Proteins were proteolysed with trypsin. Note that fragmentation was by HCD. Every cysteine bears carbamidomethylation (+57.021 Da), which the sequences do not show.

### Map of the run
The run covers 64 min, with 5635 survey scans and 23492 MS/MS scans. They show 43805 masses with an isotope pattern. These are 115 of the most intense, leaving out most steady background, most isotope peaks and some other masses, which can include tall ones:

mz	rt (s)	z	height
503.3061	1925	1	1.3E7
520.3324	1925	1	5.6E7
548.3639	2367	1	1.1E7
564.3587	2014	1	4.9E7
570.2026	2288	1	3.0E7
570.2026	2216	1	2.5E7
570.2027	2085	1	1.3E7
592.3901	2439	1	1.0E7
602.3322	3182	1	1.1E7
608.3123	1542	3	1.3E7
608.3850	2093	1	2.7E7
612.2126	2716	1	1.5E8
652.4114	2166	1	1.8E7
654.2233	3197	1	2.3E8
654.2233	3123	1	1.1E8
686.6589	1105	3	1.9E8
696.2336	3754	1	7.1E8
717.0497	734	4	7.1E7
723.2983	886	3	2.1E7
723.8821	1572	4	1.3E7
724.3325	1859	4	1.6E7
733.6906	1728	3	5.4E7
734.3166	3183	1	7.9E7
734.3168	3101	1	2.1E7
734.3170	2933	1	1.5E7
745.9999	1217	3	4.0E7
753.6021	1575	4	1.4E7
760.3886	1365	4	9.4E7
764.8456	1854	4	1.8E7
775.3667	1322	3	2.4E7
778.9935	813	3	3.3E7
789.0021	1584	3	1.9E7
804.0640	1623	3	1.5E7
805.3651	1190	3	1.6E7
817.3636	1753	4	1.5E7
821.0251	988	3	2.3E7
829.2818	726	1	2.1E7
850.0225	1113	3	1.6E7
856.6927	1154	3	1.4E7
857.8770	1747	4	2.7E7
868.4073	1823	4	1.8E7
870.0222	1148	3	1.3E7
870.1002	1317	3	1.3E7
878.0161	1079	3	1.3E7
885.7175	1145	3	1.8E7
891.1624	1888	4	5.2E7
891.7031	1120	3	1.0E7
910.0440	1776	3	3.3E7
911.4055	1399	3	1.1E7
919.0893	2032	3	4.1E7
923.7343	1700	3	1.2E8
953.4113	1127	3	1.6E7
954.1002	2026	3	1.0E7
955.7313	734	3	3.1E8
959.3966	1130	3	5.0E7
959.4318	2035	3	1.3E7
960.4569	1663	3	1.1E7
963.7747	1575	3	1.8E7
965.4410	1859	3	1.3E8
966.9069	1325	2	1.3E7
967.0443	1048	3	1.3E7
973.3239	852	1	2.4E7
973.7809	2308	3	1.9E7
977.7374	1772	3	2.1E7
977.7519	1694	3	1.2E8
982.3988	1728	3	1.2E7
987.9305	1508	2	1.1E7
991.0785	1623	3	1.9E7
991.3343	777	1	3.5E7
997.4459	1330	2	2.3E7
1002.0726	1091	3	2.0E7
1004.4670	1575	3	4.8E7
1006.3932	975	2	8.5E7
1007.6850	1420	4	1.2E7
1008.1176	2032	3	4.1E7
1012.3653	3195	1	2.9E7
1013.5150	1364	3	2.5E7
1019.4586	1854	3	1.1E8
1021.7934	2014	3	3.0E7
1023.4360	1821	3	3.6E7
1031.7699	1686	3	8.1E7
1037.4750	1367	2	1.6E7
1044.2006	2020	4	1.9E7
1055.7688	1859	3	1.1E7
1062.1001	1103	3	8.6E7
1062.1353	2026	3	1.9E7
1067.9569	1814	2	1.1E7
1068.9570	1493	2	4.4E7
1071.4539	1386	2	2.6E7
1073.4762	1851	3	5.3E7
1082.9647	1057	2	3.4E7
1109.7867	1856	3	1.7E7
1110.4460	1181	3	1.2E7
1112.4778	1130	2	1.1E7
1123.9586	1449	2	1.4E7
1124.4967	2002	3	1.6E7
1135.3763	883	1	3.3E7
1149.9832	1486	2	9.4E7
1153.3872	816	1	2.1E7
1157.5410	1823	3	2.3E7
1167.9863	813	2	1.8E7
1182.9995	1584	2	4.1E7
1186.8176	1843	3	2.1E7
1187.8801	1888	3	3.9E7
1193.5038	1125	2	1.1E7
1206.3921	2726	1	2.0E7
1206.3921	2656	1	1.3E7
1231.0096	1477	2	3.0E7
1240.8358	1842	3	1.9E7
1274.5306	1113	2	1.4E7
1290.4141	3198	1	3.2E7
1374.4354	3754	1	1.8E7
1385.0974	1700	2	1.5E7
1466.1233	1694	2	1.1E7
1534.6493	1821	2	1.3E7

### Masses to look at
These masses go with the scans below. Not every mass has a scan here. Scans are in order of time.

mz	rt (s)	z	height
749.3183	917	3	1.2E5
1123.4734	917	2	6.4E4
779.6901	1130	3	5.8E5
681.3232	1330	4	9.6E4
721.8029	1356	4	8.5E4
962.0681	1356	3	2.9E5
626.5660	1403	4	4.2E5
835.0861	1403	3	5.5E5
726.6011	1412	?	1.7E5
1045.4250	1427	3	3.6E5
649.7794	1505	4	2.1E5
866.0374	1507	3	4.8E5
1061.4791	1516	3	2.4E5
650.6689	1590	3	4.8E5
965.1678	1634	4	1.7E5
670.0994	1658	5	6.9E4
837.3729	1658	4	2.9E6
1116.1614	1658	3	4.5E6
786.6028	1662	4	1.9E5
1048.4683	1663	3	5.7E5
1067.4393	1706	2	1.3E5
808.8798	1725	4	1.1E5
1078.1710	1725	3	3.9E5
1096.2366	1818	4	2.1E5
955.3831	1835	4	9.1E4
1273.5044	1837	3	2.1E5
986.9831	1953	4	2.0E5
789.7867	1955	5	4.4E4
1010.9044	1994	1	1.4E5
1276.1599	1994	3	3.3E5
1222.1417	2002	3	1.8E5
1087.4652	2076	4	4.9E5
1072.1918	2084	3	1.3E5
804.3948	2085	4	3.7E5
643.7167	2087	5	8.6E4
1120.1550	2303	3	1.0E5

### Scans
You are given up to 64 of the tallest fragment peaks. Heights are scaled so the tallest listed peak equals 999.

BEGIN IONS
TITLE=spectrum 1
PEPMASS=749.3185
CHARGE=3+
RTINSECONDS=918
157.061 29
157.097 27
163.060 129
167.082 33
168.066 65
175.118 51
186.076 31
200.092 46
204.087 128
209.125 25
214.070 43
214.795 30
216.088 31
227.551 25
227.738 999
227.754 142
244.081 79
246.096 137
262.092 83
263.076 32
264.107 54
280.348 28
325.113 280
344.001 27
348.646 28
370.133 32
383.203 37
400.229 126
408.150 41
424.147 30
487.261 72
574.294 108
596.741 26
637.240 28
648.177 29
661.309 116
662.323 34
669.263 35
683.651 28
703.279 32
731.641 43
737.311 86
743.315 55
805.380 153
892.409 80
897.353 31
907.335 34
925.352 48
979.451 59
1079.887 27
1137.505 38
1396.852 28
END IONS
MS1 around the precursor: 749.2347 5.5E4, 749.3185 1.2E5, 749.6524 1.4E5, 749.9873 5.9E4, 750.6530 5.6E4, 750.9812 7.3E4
Ions assigned: y1 +R at 175.118, y4 +PGA at 400.229, y5 +S at 487.261, y6 +S at 574.294, y9 +GSS at 805.380, y10 +S at 892.409, y11 +S at 979.451, y13 +TG at 1137.505, y15++ +PS at 661.309, b8 at 637.240, b12 at 925.352, y4-NH3 at 383.203, b2-H2O at 157.061, b12-H2O at 907.335, a12 at 897.353, prec-H2O+++ at 743.315
Candidates:
1. SSSSGSGSGSGSPSTGSSGSSSSPGAR: 90%

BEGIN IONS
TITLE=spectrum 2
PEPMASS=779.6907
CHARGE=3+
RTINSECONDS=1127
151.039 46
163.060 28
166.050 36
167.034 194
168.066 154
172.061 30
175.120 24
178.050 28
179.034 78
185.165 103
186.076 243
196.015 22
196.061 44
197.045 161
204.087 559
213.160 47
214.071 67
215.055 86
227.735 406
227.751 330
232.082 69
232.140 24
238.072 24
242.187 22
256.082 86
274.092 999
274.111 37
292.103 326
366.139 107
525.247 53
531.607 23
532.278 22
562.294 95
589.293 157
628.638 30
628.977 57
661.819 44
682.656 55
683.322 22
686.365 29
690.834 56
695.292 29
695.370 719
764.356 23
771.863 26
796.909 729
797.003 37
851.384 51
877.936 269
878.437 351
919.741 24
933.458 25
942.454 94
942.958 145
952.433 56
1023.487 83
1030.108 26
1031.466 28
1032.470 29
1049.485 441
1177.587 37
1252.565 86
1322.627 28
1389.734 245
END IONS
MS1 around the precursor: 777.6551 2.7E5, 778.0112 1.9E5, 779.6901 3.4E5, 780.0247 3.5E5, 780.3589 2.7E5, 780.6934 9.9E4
Ions assigned: y1 +R at 175.120, y2 +G at 232.140, y5 +TTQ at 562.294, y7 +SD at 764.356, y8 +S at 851.384, y9 +T at 952.433, y10 +P at 1049.485, y10++ at 525.247, y11 +K at 1177.587, y11++ at 589.293, b2 +VI at 213.160, y10-H2O at 1031.466, a2 at 185.165, HexNAc-2H2O oxonium at 168.066, HexNAc-H2O oxonium at 186.076, HexNAc oxonium at 204.087, NeuAc-H2O oxonium at 274.092, NeuAc oxonium at 292.103, HexHexNAc oxonium at 366.139, Y1+++ at 531.607, Y0++ at 695.370, Y1++ at 796.909, Y0 at 1389.734, internal IK at 242.187, y10-H2O isotope at 1032.470
Candidates:
1. VIKPTSSDTTQGR with O-linked sugar of composition HexNAc1Hex1NeuAc2 (+947.323 Da) (unlocalised): 90%

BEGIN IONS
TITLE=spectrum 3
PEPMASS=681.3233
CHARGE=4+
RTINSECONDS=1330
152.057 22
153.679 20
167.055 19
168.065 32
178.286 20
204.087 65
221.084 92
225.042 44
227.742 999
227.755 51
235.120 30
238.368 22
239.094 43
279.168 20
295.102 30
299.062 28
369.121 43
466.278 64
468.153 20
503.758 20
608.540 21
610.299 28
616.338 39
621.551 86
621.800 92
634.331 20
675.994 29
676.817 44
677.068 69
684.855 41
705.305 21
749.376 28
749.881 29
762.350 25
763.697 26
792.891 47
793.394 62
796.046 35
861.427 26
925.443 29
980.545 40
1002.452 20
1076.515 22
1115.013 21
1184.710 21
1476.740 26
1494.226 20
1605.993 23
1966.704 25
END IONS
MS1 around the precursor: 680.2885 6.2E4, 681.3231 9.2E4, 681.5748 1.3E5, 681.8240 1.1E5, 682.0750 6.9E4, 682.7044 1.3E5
Ions assigned: y4 at 466.278, y11++ at 634.331, y12++ +T at 684.855, y13++ +E at 749.376, y14++ +S at 792.891, y15++ +H at 861.427, y16++ +Q at 925.443, y19++ +SSQ at 1076.515, y20+++ +H at 763.697, y21+++ +P at 796.046, y22++++ +P at 621.551, prec-H2O++++ at 676.817, prec-NH3++++ at 677.068, y22++++ isotope at 621.800, y13++ isotope at 749.881, y14++ isotope at 793.394
Candidates:
1. (-17.03)-QQPPHSSQQHSETQGPEFSRPPPR: 90%

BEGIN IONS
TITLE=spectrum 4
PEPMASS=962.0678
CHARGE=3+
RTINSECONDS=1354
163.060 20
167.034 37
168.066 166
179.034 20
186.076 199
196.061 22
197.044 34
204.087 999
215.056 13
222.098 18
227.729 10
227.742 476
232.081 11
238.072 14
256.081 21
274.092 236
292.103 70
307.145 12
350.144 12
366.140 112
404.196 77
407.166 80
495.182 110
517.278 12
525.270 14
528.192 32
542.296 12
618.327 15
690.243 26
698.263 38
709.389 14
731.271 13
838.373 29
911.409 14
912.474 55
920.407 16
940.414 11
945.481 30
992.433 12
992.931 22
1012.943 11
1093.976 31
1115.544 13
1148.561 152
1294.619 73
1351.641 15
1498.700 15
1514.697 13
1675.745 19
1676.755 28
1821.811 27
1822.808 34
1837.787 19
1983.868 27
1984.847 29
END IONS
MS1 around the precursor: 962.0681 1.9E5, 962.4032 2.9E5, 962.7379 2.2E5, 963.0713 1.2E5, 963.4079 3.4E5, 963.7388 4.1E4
Ions assigned: y2 +CK at 307.145, y3 +P at 404.196, y4 +L at 517.278, y5 +T at 618.327, b6 at 542.296, b6-NH3 at 525.270, HexNAc-2H2O oxonium at 168.066, HexNAc-H2O oxonium at 186.076, HexNAc oxonium at 204.087, NeuAc-H2O oxonium at 274.092, NeuAc oxonium at 292.103, HexHexNAc oxonium at 366.140, Hex2HexNAc oxonium at 528.192, Y4++ at 838.373, Y0 at 945.481, Y1 at 1148.561, Y1+Fuc at 1294.619, Y2 at 1351.641, Y4 at 1675.745, Y5 at 1837.787, Y4 isotope at 1676.755
Candidates:
1. GGN(+1938.71)VTLPCK: 90%

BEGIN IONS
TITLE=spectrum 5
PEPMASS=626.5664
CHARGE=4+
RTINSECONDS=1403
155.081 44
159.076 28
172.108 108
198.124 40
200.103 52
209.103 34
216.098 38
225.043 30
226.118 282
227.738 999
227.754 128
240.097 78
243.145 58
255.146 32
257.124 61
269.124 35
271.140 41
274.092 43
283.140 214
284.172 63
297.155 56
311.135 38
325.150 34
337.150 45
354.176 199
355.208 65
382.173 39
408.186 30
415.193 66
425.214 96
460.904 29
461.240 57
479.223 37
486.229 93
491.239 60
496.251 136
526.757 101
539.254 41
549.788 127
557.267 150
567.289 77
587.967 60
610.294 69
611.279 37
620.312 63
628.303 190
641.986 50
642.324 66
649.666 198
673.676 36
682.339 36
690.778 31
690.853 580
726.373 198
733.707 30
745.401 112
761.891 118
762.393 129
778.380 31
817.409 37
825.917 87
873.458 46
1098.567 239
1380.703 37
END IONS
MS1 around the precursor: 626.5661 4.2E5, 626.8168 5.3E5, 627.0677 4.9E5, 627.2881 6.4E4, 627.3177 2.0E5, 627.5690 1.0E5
Ions assigned: y2 +HK at 284.172, y3 +A at 355.208, y7 at 745.401, y8 +Q at 873.458, y10 +PQ at 1098.567, y10++ at 549.788, y12++ +GQ at 642.324, y13 +P at 1380.703, y13++ at 690.853, y13+++ at 460.904, y14++ +A at 726.373, y15++ +A at 761.891, y16++ +Q at 825.917, y19+++ +APQ at 649.666, b2 +AS at 159.076, b4 +QQ at 415.193, b5 +A at 486.229, b6 +A at 557.267, b7 +A at 628.303, y13-NH3++ at 682.339, y16-NH3++ at 817.409, b3-H2O at 269.124, b6-H2O at 539.254, b7-H2O at 610.294, b7-NH3 at 611.279, internal PG at 155.081, internal QA-CO at 172.108, internal PQ-CO at 198.124, internal QA at 200.103, internal AH at 209.103, internal SQ at 216.098, internal PQ at 226.118, internal QQ at 257.124, internal QAA at 271.140, internal PGQ at 283.140, internal APQ at 297.155, internal PQQ at 354.176, internal APQQ at 425.214, internal PQQAA at 496.251, y15++ isotope at 762.393
Candidates:
1. ASQQAAAPQQAAPGQPQQGSFVAHK: 99%

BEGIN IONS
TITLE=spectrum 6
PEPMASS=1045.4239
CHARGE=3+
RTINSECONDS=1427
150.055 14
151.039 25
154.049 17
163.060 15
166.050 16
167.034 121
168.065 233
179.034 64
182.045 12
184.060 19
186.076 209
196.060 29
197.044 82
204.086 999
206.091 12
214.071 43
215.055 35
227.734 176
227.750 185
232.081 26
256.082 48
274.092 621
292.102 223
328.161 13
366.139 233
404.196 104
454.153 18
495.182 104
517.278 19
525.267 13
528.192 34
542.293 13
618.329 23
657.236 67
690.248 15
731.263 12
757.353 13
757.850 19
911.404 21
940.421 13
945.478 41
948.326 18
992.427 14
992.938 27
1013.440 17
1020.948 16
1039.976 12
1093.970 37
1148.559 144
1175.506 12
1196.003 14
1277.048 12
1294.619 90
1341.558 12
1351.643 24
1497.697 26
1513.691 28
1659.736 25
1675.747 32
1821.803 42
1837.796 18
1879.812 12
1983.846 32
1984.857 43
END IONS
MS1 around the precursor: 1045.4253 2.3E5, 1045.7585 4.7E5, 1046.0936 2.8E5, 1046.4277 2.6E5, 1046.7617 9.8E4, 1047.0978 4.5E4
Ions assigned: y3 +PCK at 404.196, y4 +L at 517.278, y5 +T at 618.329, b4 at 328.161, b6 +TL at 542.293, b6-NH3 at 525.267, HexNAc-2H2O oxonium at 168.065, HexNAc-H2O oxonium at 186.076, HexNAc oxonium at 204.086, NeuAc-H2O oxonium at 274.092, NeuAc oxonium at 292.102, HexHexNAc oxonium at 366.139, Hex2HexNAc oxonium at 528.192, HexHexNAcNeuAc oxonium at 657.236, Y3++ at 757.353, Y0 at 945.478, Y1 at 1148.559, Y1+Fuc at 1294.619, Y2 at 1351.643, Y2+Fuc at 1497.697, Y3 at 1513.691, Y4 at 1675.747, Y5 at 1837.796, Y3++ isotope at 757.850
Candidates:
1. GGN(+2188.78)VTLPCK: 90%

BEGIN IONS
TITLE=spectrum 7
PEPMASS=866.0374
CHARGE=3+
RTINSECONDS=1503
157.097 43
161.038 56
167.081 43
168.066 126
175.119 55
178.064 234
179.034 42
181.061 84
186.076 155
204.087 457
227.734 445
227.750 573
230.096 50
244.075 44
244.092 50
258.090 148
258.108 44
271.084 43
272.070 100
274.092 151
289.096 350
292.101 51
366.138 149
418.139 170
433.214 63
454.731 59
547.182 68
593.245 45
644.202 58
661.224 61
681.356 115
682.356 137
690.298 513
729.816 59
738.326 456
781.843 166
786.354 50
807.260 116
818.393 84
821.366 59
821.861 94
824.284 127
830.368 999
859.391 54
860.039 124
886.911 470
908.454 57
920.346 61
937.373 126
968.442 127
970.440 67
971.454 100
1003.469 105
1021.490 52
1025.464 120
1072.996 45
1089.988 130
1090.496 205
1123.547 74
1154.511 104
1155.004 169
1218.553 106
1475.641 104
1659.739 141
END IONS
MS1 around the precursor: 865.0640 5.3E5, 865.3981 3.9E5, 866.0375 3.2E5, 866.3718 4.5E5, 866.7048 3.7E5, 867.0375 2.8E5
Ions assigned: y1 +R at 175.119, y5 at 433.214, y6 +C at 593.245, y7 +P at 690.298, y8 +K at 818.393, y10 +GQ at 1003.469, y11 +S at 1090.496, y12 +Q at 1218.553, y14 +PC at 1475.641, y14++ at 738.326, y15++ +S at 781.843, y16 +P at 1659.739, y16++ at 830.368, y17++ +L at 886.911, y18++ +Y at 968.442, y19++ +N at 1025.464, y20++ +E at 1089.988, y21++ +E at 1154.511, b2 +CQ at 289.096, b3 +E at 418.139, b4 +E at 547.182, b5 +N at 661.224, b6 +Y at 824.284, b7 +L at 937.373, y14-NH3++ at 729.816, y16-H2O++ at 821.366, y16-NH3++ at 821.861, b2-H2O at 271.084, b2-NH3 at 272.070, b5-NH3 at 644.202, b6-NH3 at 807.260, b7-NH3 at 920.346, prec-H2O+++ at 860.039, internal PC-CO at 230.096, internal EN at 244.092, internal PC at 258.090, internal QE at 258.108, y21++ isotope at 1155.004
Candidates:
1. CQEENYLPSPCQSGQKPCGSGGR: 99%

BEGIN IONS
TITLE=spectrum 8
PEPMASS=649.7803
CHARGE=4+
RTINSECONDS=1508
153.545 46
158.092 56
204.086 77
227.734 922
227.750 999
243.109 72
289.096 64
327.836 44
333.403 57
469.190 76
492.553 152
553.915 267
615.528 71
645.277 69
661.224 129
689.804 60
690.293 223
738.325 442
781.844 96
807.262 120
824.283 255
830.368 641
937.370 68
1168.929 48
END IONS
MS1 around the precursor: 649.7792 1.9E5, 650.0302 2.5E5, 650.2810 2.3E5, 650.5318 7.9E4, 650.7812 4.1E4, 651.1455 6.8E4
Same neutral mass as scan 7, in a different charge state and at about the same time. Shared peaks include that scan's b2, b5, b6, b7, y7, y14++, y15++ and y16++.
Ions assigned: y7 at 690.293, y13++ at 689.804, y14++ +P at 738.325, y14+++ at 492.553, y15++ +S at 781.844, y16++ +P at 830.368, y16+++ at 553.915, b2 +CQ at 289.096, b5 +EEN at 661.224, b6 +Y at 824.283, b7 +L at 937.370, y1-NH3 at 158.092, b6-NH3 at 807.262, prec-H2O++++ at 645.277
Candidates:
1. CQEENYLPSPCQSGQKPCGSGGR: 90%

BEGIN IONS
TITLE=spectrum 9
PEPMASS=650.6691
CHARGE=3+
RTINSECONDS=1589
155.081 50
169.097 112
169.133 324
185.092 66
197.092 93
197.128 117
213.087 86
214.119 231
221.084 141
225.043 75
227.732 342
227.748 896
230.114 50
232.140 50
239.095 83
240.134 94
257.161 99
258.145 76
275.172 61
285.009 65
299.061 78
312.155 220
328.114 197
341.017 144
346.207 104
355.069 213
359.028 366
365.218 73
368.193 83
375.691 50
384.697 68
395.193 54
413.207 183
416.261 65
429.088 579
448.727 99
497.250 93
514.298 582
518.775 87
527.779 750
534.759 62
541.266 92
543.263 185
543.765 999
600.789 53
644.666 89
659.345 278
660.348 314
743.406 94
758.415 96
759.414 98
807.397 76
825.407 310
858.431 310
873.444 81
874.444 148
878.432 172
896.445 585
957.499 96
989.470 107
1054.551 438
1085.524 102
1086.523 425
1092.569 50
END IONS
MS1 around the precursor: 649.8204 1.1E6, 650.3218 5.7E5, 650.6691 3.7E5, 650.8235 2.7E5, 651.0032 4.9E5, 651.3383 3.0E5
Ions assigned: y2 +QK at 275.172, y3 +A at 346.207, y5 +PA at 514.298, y7 +TQ at 743.406, y8 +D at 858.431, y9 +V at 957.499, y10 +P at 1054.551, y10++ at 527.779, b9 at 825.407, b10 +A at 896.445, b12 +PV at 1092.569, y2-H2O at 257.161, y2-NH3 at 258.145, y10-H2O++ at 518.775, b9-H2O at 807.397, b10-H2O at 878.432, prec-H2O+++ at 644.666, internal PAA at 240.134, internal PVD at 312.155, internal PGPL at 365.218, internal QPAA at 368.193
Candidates:
1. TPGPLSSQGAPVDTQPAAQK: 90%
Probably co-isolated: VNPDDVGGEALGR, 2+, precursor 649.82. Ions: b2 at 214.119, y2 at 232.140, y4 at 416.261, y7 at 659.345, y8 at 758.415, y9 at 873.444, y11 at 1085.524

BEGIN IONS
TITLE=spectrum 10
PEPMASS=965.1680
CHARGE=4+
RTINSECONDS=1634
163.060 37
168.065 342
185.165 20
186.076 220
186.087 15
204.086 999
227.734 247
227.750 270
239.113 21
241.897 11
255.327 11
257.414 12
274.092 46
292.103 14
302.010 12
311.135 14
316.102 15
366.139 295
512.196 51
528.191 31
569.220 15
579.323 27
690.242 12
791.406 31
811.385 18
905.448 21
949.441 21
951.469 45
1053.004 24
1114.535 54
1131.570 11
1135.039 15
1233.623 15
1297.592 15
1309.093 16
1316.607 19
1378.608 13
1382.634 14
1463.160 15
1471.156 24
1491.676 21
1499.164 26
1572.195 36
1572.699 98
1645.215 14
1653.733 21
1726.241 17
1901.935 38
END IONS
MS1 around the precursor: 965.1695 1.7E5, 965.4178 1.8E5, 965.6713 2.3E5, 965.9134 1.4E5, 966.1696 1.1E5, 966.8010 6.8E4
Ions assigned: y4 at 579.323, y6 +PD at 791.406, y7 +N at 905.448, b2 +TH at 239.113, b11 at 1233.623, HexNAc-2H2O oxonium at 168.065, HexNAc-H2O oxonium at 186.076, HexNAc oxonium at 204.086, HexHexNAc oxonium at 366.139, HexHexNAcFuc oxonium at 512.196, Hex2HexNAc oxonium at 528.191, Y1++ at 951.469, Y2++ at 1053.004, Y1 at 1901.935
Candidates:
1. THNLTNLNPDLQYR plus an N-glycan near 2159 Da; its composition is open: 90%

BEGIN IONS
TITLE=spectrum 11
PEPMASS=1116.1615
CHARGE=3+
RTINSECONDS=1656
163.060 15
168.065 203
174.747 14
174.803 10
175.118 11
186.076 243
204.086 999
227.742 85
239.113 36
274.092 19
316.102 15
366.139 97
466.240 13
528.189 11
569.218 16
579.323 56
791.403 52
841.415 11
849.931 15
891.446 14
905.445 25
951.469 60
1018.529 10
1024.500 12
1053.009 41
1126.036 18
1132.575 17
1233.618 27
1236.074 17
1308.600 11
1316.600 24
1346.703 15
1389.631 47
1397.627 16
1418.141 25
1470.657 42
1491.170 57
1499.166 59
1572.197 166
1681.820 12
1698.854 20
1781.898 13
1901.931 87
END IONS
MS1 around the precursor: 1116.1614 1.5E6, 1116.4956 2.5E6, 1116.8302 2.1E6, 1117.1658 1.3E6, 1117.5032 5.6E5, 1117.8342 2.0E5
Ions assigned: y1 +R at 175.118, y4 +LQY at 579.323, y6 +PD at 791.403, y7 +N at 905.445, y8 +L at 1018.529, y9 +N at 1132.575, y11 +LT at 1346.703, b2 +TH at 239.113, b4 +NL at 466.240, b11 at 1233.618, HexNAc-2H2O oxonium at 168.065, HexNAc-H2O oxonium at 186.076, HexNAc oxonium at 204.086, HexHexNAc oxonium at 366.139, Hex2HexNAc oxonium at 528.189, Y0++ at 849.931, Y1++ at 951.469, Y1+Fuc++ at 1024.500, Y2++ at 1053.009, Y2+Fuc++ at 1126.036, Y0 at 1698.854, Y1 at 1901.931
Candidates:
1. THN(+1647.61)LTNLNPDLQYR: 90%

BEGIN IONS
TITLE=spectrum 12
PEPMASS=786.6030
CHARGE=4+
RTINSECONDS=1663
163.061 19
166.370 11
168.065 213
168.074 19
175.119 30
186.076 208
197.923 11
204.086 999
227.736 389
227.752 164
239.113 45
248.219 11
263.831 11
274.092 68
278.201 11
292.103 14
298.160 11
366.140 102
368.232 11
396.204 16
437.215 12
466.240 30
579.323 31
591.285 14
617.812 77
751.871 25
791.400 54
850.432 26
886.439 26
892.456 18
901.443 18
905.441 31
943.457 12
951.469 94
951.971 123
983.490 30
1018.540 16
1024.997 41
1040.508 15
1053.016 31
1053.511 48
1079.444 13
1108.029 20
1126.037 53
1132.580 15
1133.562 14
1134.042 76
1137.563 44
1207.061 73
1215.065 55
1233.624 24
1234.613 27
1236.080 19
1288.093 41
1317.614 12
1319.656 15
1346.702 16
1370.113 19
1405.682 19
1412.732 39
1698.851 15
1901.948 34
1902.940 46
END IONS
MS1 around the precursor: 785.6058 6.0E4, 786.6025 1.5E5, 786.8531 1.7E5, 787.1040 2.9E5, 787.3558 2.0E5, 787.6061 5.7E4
Ions assigned: y1 +R at 175.119, y4 +LQY at 579.323, y6 +PD at 791.400, y6++ at 396.204, y7 +N at 905.441, y8 +L at 1018.540, y9 +N at 1132.580, y11 +LT at 1346.702, b2 +TH at 239.113, b4 +NL at 466.240, b11 at 1233.624, b3-H2O++ at 168.074, HexNAc-2H2O oxonium at 168.065, HexNAc-H2O oxonium at 186.076, HexNAc oxonium at 204.086, HexHexNAc oxonium at 366.140, Y1++ at 951.469, Y2++ at 1053.016, Y2+Fuc++ at 1126.037, Y3++ at 1134.042, Y4++ at 1215.065, Y0 at 1698.851, Y1 at 1901.948, Y1++ isotope at 951.971, Y2++ isotope at 1053.511, Y1 isotope at 1902.940
Candidates:
1. THNLTNLNPDLQYR with an N-glycan of about 1445 Da, composition not settled: 90%

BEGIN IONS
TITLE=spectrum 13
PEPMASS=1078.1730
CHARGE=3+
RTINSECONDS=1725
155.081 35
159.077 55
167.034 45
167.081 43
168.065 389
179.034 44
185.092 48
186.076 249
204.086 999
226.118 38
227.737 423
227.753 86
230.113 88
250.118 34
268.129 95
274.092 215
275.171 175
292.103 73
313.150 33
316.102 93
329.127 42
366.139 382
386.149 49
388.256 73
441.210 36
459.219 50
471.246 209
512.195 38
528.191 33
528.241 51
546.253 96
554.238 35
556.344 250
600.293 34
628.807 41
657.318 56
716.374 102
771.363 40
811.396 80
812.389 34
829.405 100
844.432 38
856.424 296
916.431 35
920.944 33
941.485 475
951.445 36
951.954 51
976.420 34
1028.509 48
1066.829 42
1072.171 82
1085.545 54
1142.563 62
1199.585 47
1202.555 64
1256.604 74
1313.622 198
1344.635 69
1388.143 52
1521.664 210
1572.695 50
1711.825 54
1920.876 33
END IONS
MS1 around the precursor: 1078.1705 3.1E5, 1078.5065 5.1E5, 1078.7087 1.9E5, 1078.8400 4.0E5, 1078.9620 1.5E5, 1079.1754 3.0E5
Ions assigned: y7 at 716.374, y8 +Q at 844.432, y9 +P at 941.485, y9++ at 471.246, y11 +EE at 1199.585, y11++ at 600.293, y16 at 1711.825, y16++ at 856.424, b14 at 1521.664, prec-H2O+++ at 1072.171, internal PAQGS at 441.210
Candidates:
1. (+42.01)-MPSPQTDTPGPELQSPKEAEEPQTPAQGSR: 60%

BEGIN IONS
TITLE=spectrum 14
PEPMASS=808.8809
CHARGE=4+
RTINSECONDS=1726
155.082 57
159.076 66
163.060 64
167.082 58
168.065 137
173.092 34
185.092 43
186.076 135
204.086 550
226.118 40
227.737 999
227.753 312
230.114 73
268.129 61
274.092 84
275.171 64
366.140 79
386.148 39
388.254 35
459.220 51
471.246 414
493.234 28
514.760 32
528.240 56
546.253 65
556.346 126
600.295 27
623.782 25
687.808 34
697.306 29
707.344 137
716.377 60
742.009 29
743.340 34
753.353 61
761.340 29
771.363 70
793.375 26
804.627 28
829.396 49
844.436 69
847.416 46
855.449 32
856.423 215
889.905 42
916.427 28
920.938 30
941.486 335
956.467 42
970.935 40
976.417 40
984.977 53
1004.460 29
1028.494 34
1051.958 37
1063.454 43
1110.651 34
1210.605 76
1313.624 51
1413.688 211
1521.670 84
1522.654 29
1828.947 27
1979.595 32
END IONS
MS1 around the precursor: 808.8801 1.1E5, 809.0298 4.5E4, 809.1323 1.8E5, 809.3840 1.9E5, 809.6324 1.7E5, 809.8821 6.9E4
Ions assigned: y7 at 716.377, y8 +Q at 844.436, y9 +P at 941.486, y9++ at 471.246, y11++ +EE at 600.295, y16++ at 856.423, y16-H2O++ at 847.416, prec-NH3++++ at 804.627
Candidates:
1. (+42.01)-MPSPQTDTPGPELQSPKEAEEPQTPAQGSR: 60%

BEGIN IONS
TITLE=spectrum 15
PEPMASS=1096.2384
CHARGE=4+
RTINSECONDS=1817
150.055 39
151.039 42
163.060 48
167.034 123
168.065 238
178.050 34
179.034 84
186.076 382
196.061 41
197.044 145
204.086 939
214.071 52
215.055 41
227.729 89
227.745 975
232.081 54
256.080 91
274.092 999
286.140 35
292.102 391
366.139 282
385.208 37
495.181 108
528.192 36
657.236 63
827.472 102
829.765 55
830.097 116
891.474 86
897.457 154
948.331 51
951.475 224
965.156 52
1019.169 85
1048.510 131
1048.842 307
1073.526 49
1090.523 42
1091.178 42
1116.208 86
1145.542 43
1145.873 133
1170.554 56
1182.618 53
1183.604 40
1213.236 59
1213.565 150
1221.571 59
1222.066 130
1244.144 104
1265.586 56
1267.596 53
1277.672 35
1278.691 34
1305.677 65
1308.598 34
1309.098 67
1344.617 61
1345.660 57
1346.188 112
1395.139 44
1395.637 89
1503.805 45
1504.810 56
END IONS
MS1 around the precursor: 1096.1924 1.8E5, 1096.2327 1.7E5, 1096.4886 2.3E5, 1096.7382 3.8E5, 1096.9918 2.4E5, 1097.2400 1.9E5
Ions assigned: no assignments
Candidates: no reliable match

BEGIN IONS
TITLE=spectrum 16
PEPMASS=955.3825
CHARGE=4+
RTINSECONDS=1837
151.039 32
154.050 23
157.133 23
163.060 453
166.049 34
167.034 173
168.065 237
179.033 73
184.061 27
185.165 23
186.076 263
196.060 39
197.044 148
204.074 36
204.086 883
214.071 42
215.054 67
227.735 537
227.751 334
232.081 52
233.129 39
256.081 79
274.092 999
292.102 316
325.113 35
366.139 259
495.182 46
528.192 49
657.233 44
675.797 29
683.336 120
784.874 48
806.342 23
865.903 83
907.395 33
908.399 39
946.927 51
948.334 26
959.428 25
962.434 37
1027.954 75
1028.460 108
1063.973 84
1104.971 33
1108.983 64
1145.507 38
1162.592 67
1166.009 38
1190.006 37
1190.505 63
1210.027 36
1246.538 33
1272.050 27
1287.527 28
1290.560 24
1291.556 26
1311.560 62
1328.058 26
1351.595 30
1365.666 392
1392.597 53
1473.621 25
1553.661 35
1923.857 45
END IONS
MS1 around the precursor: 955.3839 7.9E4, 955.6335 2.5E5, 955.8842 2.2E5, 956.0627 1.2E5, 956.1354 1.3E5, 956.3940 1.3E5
Ions assigned: no assignments
Candidates: no reliable match

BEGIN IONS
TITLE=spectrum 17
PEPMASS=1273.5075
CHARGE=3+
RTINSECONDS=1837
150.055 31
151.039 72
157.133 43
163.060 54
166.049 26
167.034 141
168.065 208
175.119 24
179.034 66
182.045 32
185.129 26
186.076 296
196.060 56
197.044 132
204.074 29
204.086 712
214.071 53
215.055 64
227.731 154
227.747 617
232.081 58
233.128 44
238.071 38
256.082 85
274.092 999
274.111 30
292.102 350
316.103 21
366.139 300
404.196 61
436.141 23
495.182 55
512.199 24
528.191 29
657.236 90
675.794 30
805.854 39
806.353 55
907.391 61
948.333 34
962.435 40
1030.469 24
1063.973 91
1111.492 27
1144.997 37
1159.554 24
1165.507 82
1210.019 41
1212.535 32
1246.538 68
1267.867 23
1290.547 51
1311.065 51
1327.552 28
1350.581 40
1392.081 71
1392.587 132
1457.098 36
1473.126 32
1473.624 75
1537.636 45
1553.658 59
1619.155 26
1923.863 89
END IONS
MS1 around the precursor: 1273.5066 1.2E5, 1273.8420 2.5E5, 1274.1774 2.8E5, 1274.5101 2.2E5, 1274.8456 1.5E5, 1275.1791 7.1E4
Ions assigned: no assignments
Candidates: no peptide assigned

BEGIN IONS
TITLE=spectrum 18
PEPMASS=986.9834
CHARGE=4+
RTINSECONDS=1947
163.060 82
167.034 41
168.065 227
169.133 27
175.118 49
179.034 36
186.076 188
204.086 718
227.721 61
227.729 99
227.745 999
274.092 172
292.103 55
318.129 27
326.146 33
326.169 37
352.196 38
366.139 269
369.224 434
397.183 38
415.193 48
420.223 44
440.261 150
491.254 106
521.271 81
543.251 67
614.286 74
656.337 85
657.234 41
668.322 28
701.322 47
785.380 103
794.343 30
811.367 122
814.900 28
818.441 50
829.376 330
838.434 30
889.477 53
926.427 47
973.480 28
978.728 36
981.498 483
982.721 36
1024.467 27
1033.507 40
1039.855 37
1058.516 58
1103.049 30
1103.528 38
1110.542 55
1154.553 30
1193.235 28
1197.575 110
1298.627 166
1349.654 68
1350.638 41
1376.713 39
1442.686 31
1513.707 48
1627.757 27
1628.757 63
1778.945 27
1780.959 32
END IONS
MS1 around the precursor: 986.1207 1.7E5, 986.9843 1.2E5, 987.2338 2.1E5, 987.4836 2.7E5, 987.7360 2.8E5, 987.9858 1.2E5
Ions assigned: y1 +R at 175.118, y3 +PP at 369.224, y4 +A at 440.261, y6 +SE at 656.337, y7 +E at 785.380, y9 +PV at 981.498, y9++ at 491.254, y10 +E at 1110.542, y11 +S at 1197.575, y12 +T at 1298.627, y14 +SQ at 1513.707, y15 +N at 1627.757, b5 at 415.193, b6 +Q at 543.251, b7 +A at 614.286, b8 +S at 701.322, b9 +Q at 829.376, b10 +P at 926.427, b14 at 1349.654, y3-NH3 at 352.196, b4-H2O at 326.146, b5-H2O at 397.183, b9-H2O at 811.367, prec-NH3++++ at 982.721, internal SET at 318.129, internal EPV at 326.169, internal QPPP at 420.223, internal PPPQT at 521.271
Candidates:
1. GGTQAQASQPPPQTPTVASETVALNSQTSEPVESEAPPR: 90%

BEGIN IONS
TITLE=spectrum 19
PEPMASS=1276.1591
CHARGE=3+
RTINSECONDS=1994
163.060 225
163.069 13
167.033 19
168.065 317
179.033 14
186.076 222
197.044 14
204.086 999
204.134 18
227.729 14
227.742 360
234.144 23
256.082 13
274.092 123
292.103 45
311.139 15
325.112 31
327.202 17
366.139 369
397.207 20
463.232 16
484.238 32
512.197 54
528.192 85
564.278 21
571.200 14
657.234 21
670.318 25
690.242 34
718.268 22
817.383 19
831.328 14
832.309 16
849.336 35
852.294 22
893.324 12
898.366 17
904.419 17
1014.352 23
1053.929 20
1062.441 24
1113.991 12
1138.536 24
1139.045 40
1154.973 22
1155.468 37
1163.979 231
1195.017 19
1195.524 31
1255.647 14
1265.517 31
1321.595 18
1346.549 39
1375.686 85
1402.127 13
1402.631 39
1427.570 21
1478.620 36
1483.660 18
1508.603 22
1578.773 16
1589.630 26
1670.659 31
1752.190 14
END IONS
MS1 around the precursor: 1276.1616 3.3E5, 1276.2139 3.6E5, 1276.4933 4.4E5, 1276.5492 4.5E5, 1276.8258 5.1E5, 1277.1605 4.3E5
Ions assigned: y2 +SK at 234.144, y3 +Y at 397.207, y4 +S at 484.238, y5 +W at 670.318, y6 +F at 817.383, y7 +S at 904.419, b7 at 849.336, b5-NH3 at 571.200, b6-NH3 at 718.268, b7-H2O at 831.328, b7-NH3 at 832.309, HexNAc-2H2O oxonium at 168.065, HexNAc-H2O oxonium at 186.076, HexNAc oxonium at 204.086, HexHexNAc oxonium at 366.139, Hex2HexNAc oxonium at 528.192, Y0++ at 1062.441, Y1++ at 1163.979, Y2++ at 1265.517, Y3++ at 1346.549, Y4++ at 1427.570, Y5++ at 1508.603
Candidates:
1. QSEENFNPNCSFWSYSK plus an N-glycan near 1703 Da; its composition is open: 90%

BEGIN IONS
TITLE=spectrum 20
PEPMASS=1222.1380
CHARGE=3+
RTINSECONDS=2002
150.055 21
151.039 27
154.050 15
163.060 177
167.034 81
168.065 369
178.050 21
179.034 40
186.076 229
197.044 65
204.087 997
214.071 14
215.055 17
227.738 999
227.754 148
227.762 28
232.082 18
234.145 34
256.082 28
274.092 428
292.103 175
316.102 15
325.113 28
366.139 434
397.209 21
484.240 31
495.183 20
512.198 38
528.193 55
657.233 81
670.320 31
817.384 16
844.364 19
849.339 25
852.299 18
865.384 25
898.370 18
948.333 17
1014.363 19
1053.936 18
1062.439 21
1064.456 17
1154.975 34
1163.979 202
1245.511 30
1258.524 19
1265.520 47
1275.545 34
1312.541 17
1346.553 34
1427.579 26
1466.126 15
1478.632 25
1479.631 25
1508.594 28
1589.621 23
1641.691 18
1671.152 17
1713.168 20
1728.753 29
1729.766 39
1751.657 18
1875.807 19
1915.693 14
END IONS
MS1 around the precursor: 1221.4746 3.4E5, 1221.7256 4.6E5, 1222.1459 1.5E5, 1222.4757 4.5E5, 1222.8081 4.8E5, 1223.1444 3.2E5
Ions assigned: y2 +SK at 234.145, y3 +Y at 397.209, y4 +S at 484.240, y5 +W at 670.320, y6 +F at 817.384, y8 +CS at 1064.456, y10 +PN at 1275.545, b7 at 849.339, y10-NH3 at 1258.524, HexNAc-2H2O oxonium at 168.065, HexNAc-H2O oxonium at 186.076, HexNAc oxonium at 204.087, HexHexNAc oxonium at 366.139, Hex2HexNAc oxonium at 528.193, Y0++ at 1062.439, Y1++ at 1163.979, Y2++ at 1265.520, Y3++ at 1346.553, Y4++ at 1427.579, Y5++ at 1508.594
Candidates:
1. QSEENFNPNCSFWSYSK, glycosylated (about 1541 Da of glycan, composition uncertain): 90%

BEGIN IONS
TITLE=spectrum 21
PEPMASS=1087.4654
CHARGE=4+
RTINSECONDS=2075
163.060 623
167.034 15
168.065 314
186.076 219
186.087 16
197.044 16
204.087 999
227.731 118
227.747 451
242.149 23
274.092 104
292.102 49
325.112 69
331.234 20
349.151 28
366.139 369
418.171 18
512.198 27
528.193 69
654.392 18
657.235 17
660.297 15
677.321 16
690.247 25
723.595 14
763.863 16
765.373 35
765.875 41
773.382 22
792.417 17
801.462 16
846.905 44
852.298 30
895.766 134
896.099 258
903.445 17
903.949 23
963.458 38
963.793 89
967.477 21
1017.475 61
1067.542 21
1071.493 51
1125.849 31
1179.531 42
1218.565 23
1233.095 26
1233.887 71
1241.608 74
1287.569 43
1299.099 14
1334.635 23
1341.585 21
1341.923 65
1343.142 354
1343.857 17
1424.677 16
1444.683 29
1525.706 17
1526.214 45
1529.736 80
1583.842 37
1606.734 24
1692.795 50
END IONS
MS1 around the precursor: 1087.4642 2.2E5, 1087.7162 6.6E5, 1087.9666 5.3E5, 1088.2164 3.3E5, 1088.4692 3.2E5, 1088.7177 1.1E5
Ions assigned: y3 +ALK at 331.234, y6 +HSV at 654.392, y7 +F at 801.462, y13 at 1529.736, y13++ at 765.373, y14 +Y at 1692.795, y14++ at 846.905, y15++ +I at 903.445, y16++ +Q at 967.477, y18++ +SL at 1067.542, b2 +AN at 186.087, b3 +Y at 349.151, b6 +SLQ at 677.321, b4-H2O at 418.171, b6-NH3 at 660.297, b7-NH3 at 773.382, HexNAc-2H2O oxonium at 168.065, HexNAc-H2O oxonium at 186.076, HexNAc oxonium at 204.087, HexHexNAc oxonium at 366.139, Hex2HexNAc oxonium at 528.193, Y1+++ at 895.766, Y2+++ at 963.458, Y3+++ at 1017.475, Y4+++ at 1071.493, Y0++ at 1241.608, Y1++ at 1343.142, Y2++ at 1444.683, Y3++ at 1525.706, Y4++ at 1606.734, internal LQ at 242.149, y13++ isotope at 765.875, Y1+++ isotope at 896.099, y15++ isotope at 903.949, Y2+++ isotope at 963.793, Y3++ isotope at 1526.214
Candidates:
1. ANYSLQIYPDESHYFHSVALK plus an N-glycan near 1865 Da; its composition is open: 90%

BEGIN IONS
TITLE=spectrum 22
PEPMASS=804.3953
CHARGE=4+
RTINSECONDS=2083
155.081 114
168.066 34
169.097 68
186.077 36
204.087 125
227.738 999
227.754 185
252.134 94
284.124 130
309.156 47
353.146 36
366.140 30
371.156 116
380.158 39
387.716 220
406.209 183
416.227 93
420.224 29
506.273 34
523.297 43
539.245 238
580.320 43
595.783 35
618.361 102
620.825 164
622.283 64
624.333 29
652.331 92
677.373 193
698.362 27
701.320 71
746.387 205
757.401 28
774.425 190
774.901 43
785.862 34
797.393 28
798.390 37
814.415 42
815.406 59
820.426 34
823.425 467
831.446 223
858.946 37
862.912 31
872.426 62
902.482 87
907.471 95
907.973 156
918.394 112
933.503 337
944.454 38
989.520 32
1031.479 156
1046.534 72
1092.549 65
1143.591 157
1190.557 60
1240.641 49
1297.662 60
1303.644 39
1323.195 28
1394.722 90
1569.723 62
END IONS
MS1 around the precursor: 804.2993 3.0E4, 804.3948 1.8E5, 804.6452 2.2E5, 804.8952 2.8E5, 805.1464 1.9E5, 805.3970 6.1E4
Ions assigned: y5 at 523.297, y6 +G at 580.320, y7 +P at 677.373, y8 +P at 774.425, y8++ at 387.716, y9 +G at 831.446, y9++ at 416.227, y10 +A at 902.482, y11 +S at 989.520, y12 +G at 1046.534, y13 +P at 1143.591, y14 +P at 1240.641, y14++ at 620.825, y15 +G at 1297.662, y16 +P at 1394.722, y17++ +P at 746.387, y18++ +G at 774.901, y19++ +P at 823.425, y20++ +A at 858.946, y21++ +P at 907.471, y25++ at 1092.549, b3 +VVT(+79.97) at 380.158, b9 at 918.394, b10 +I at 1031.479, b16 at 1569.723, y5-NH3 at 506.273, y8-NH3 at 757.401, y9-NH3 at 814.415, b7-H3PO4 at 618.361, b9-H3PO4 at 820.426, b10-H3PO4 at 933.503, b14-H3PO4 at 1303.644, internal PG at 155.081, internal PA at 169.097, internal PGP at 252.134, internal PAD at 284.124, internal GPPG at 309.156, internal PADS at 371.156, internal PGPPG at 406.209, internal PAPGP at 420.224, internal PPAASD at 539.245, y21++ isotope at 907.973
Candidates:
1. VVT(+79.97)PPAASDIPADSPAPGPPGPPGSAGPPGPPGPR: 90%

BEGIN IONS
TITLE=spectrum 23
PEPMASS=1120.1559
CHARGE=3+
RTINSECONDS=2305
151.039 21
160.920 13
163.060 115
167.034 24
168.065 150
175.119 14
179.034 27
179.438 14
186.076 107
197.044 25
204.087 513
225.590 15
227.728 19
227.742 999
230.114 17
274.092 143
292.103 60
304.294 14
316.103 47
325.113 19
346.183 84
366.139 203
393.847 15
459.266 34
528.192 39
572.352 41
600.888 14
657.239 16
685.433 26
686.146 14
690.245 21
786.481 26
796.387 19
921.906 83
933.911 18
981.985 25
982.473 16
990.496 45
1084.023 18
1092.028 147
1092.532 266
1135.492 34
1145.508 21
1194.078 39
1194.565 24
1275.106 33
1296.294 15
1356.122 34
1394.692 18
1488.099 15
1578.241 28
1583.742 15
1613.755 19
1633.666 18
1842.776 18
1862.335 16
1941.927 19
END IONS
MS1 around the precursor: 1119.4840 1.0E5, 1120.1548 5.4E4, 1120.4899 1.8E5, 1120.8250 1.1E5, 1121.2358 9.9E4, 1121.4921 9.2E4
Ions assigned: y1 +R at 175.119, y3 +GN at 346.183, y4 +L at 459.266, y5 +L at 572.352, y6 +L at 685.433, y7 +T at 786.481, HexNAc-2H2O oxonium at 168.065, HexNAc-H2O oxonium at 186.076, HexNAc oxonium at 204.087, HexHexNAc oxonium at 366.139, Hex2HexNAc oxonium at 528.192, Y0++ at 990.496, Y1++ at 1092.028, Y1++ isotope at 1092.532
Candidates:
1. LQNSQCYNWTLLLGNR, glycosylated (about 1378 Da of glycan, composition uncertain): 90%

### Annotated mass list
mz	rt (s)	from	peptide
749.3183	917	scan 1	SSSSGSGSGSGSPSTGSSGSSSSPGAR
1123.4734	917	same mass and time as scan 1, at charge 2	SSSSGSGSGSGSPSTGSSGSSSSPGAR
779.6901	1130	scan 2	VIKPTSSDTTQGR, carrying O-linked sugar of composition HexNAc1Hex1NeuAc2 (+947.323 Da) at an undetermined site
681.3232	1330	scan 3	(-17.03)-QQPPHSSQQHSETQGPEFSRPPPR
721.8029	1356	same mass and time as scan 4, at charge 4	GGN(+1938.71)VTLPCK
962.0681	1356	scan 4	GGN(+1938.71)VTLPCK
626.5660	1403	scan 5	ASQQAAAPQQAAPGQPQQGSFVAHK
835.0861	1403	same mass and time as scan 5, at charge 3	ASQQAAAPQQAAPGQPQQGSFVAHK
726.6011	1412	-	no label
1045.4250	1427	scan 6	GGN(+2188.78)VTLPCK
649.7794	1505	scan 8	CQEENYLPSPCQSGQKPCGSGGR
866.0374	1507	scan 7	CQEENYLPSPCQSGQKPCGSGGR
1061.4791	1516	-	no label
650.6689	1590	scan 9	TPGPLSSQGAPVDTQPAAQK
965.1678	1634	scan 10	THNLTNLNPDLQYR, glycosylated (about 2159 Da of glycan, composition uncertain)
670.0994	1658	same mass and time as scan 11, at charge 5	THN(+1647.61)LTNLNPDLQYR
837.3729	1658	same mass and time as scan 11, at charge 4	THN(+1647.61)LTNLNPDLQYR
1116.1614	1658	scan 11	THN(+1647.61)LTNLNPDLQYR
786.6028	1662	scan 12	THNLTNLNPDLQYR carrying about 1445 Da of N-glycan of unsettled composition
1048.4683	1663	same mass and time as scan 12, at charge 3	THNLTNLNPDLQYR carrying about 1445 Da of N-glycan of unsettled composition
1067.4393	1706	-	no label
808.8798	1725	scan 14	(+42.01)-MPSPQTDTPGPELQSPKEAEEPQTPAQGSR (uncertain)
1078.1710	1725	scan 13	(+42.01)-MPSPQTDTPGPELQSPKEAEEPQTPAQGSR (uncertain)
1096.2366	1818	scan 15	no label
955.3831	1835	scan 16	no label
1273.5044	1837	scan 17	no label
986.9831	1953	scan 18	GGTQAQASQPPPQTPTVASETVALNSQTSEPVESEAPPR
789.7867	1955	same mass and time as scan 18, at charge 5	GGTQAQASQPPPQTPTVASETVALNSQTSEPVESEAPPR
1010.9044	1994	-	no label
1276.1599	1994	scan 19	QSEENFNPNCSFWSYSK plus an N-glycan near 1703 Da; its composition is open
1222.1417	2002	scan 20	QSEENFNPNCSFWSYSK, glycosylated (about 1541 Da of glycan, composition uncertain)
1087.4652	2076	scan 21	ANYSLQIYPDESHYFHSVALK plus an N-glycan near 1865 Da; its composition is open
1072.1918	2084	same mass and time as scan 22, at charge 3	VVT(+79.97)PPAASDIPADSPAPGPPGPPGSAGPPGPPGPR
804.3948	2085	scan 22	VVT(+79.97)PPAASDIPADSPAPGPPGPPGSAGPPGPPGPR
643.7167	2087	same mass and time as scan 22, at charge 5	VVT(+79.97)PPAASDIPADSPAPGPPGPPGSAGPPGPPGPR
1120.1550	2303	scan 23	LQNSQCYNWTLLLGNR carrying about 1378 Da of N-glycan of unsettled composition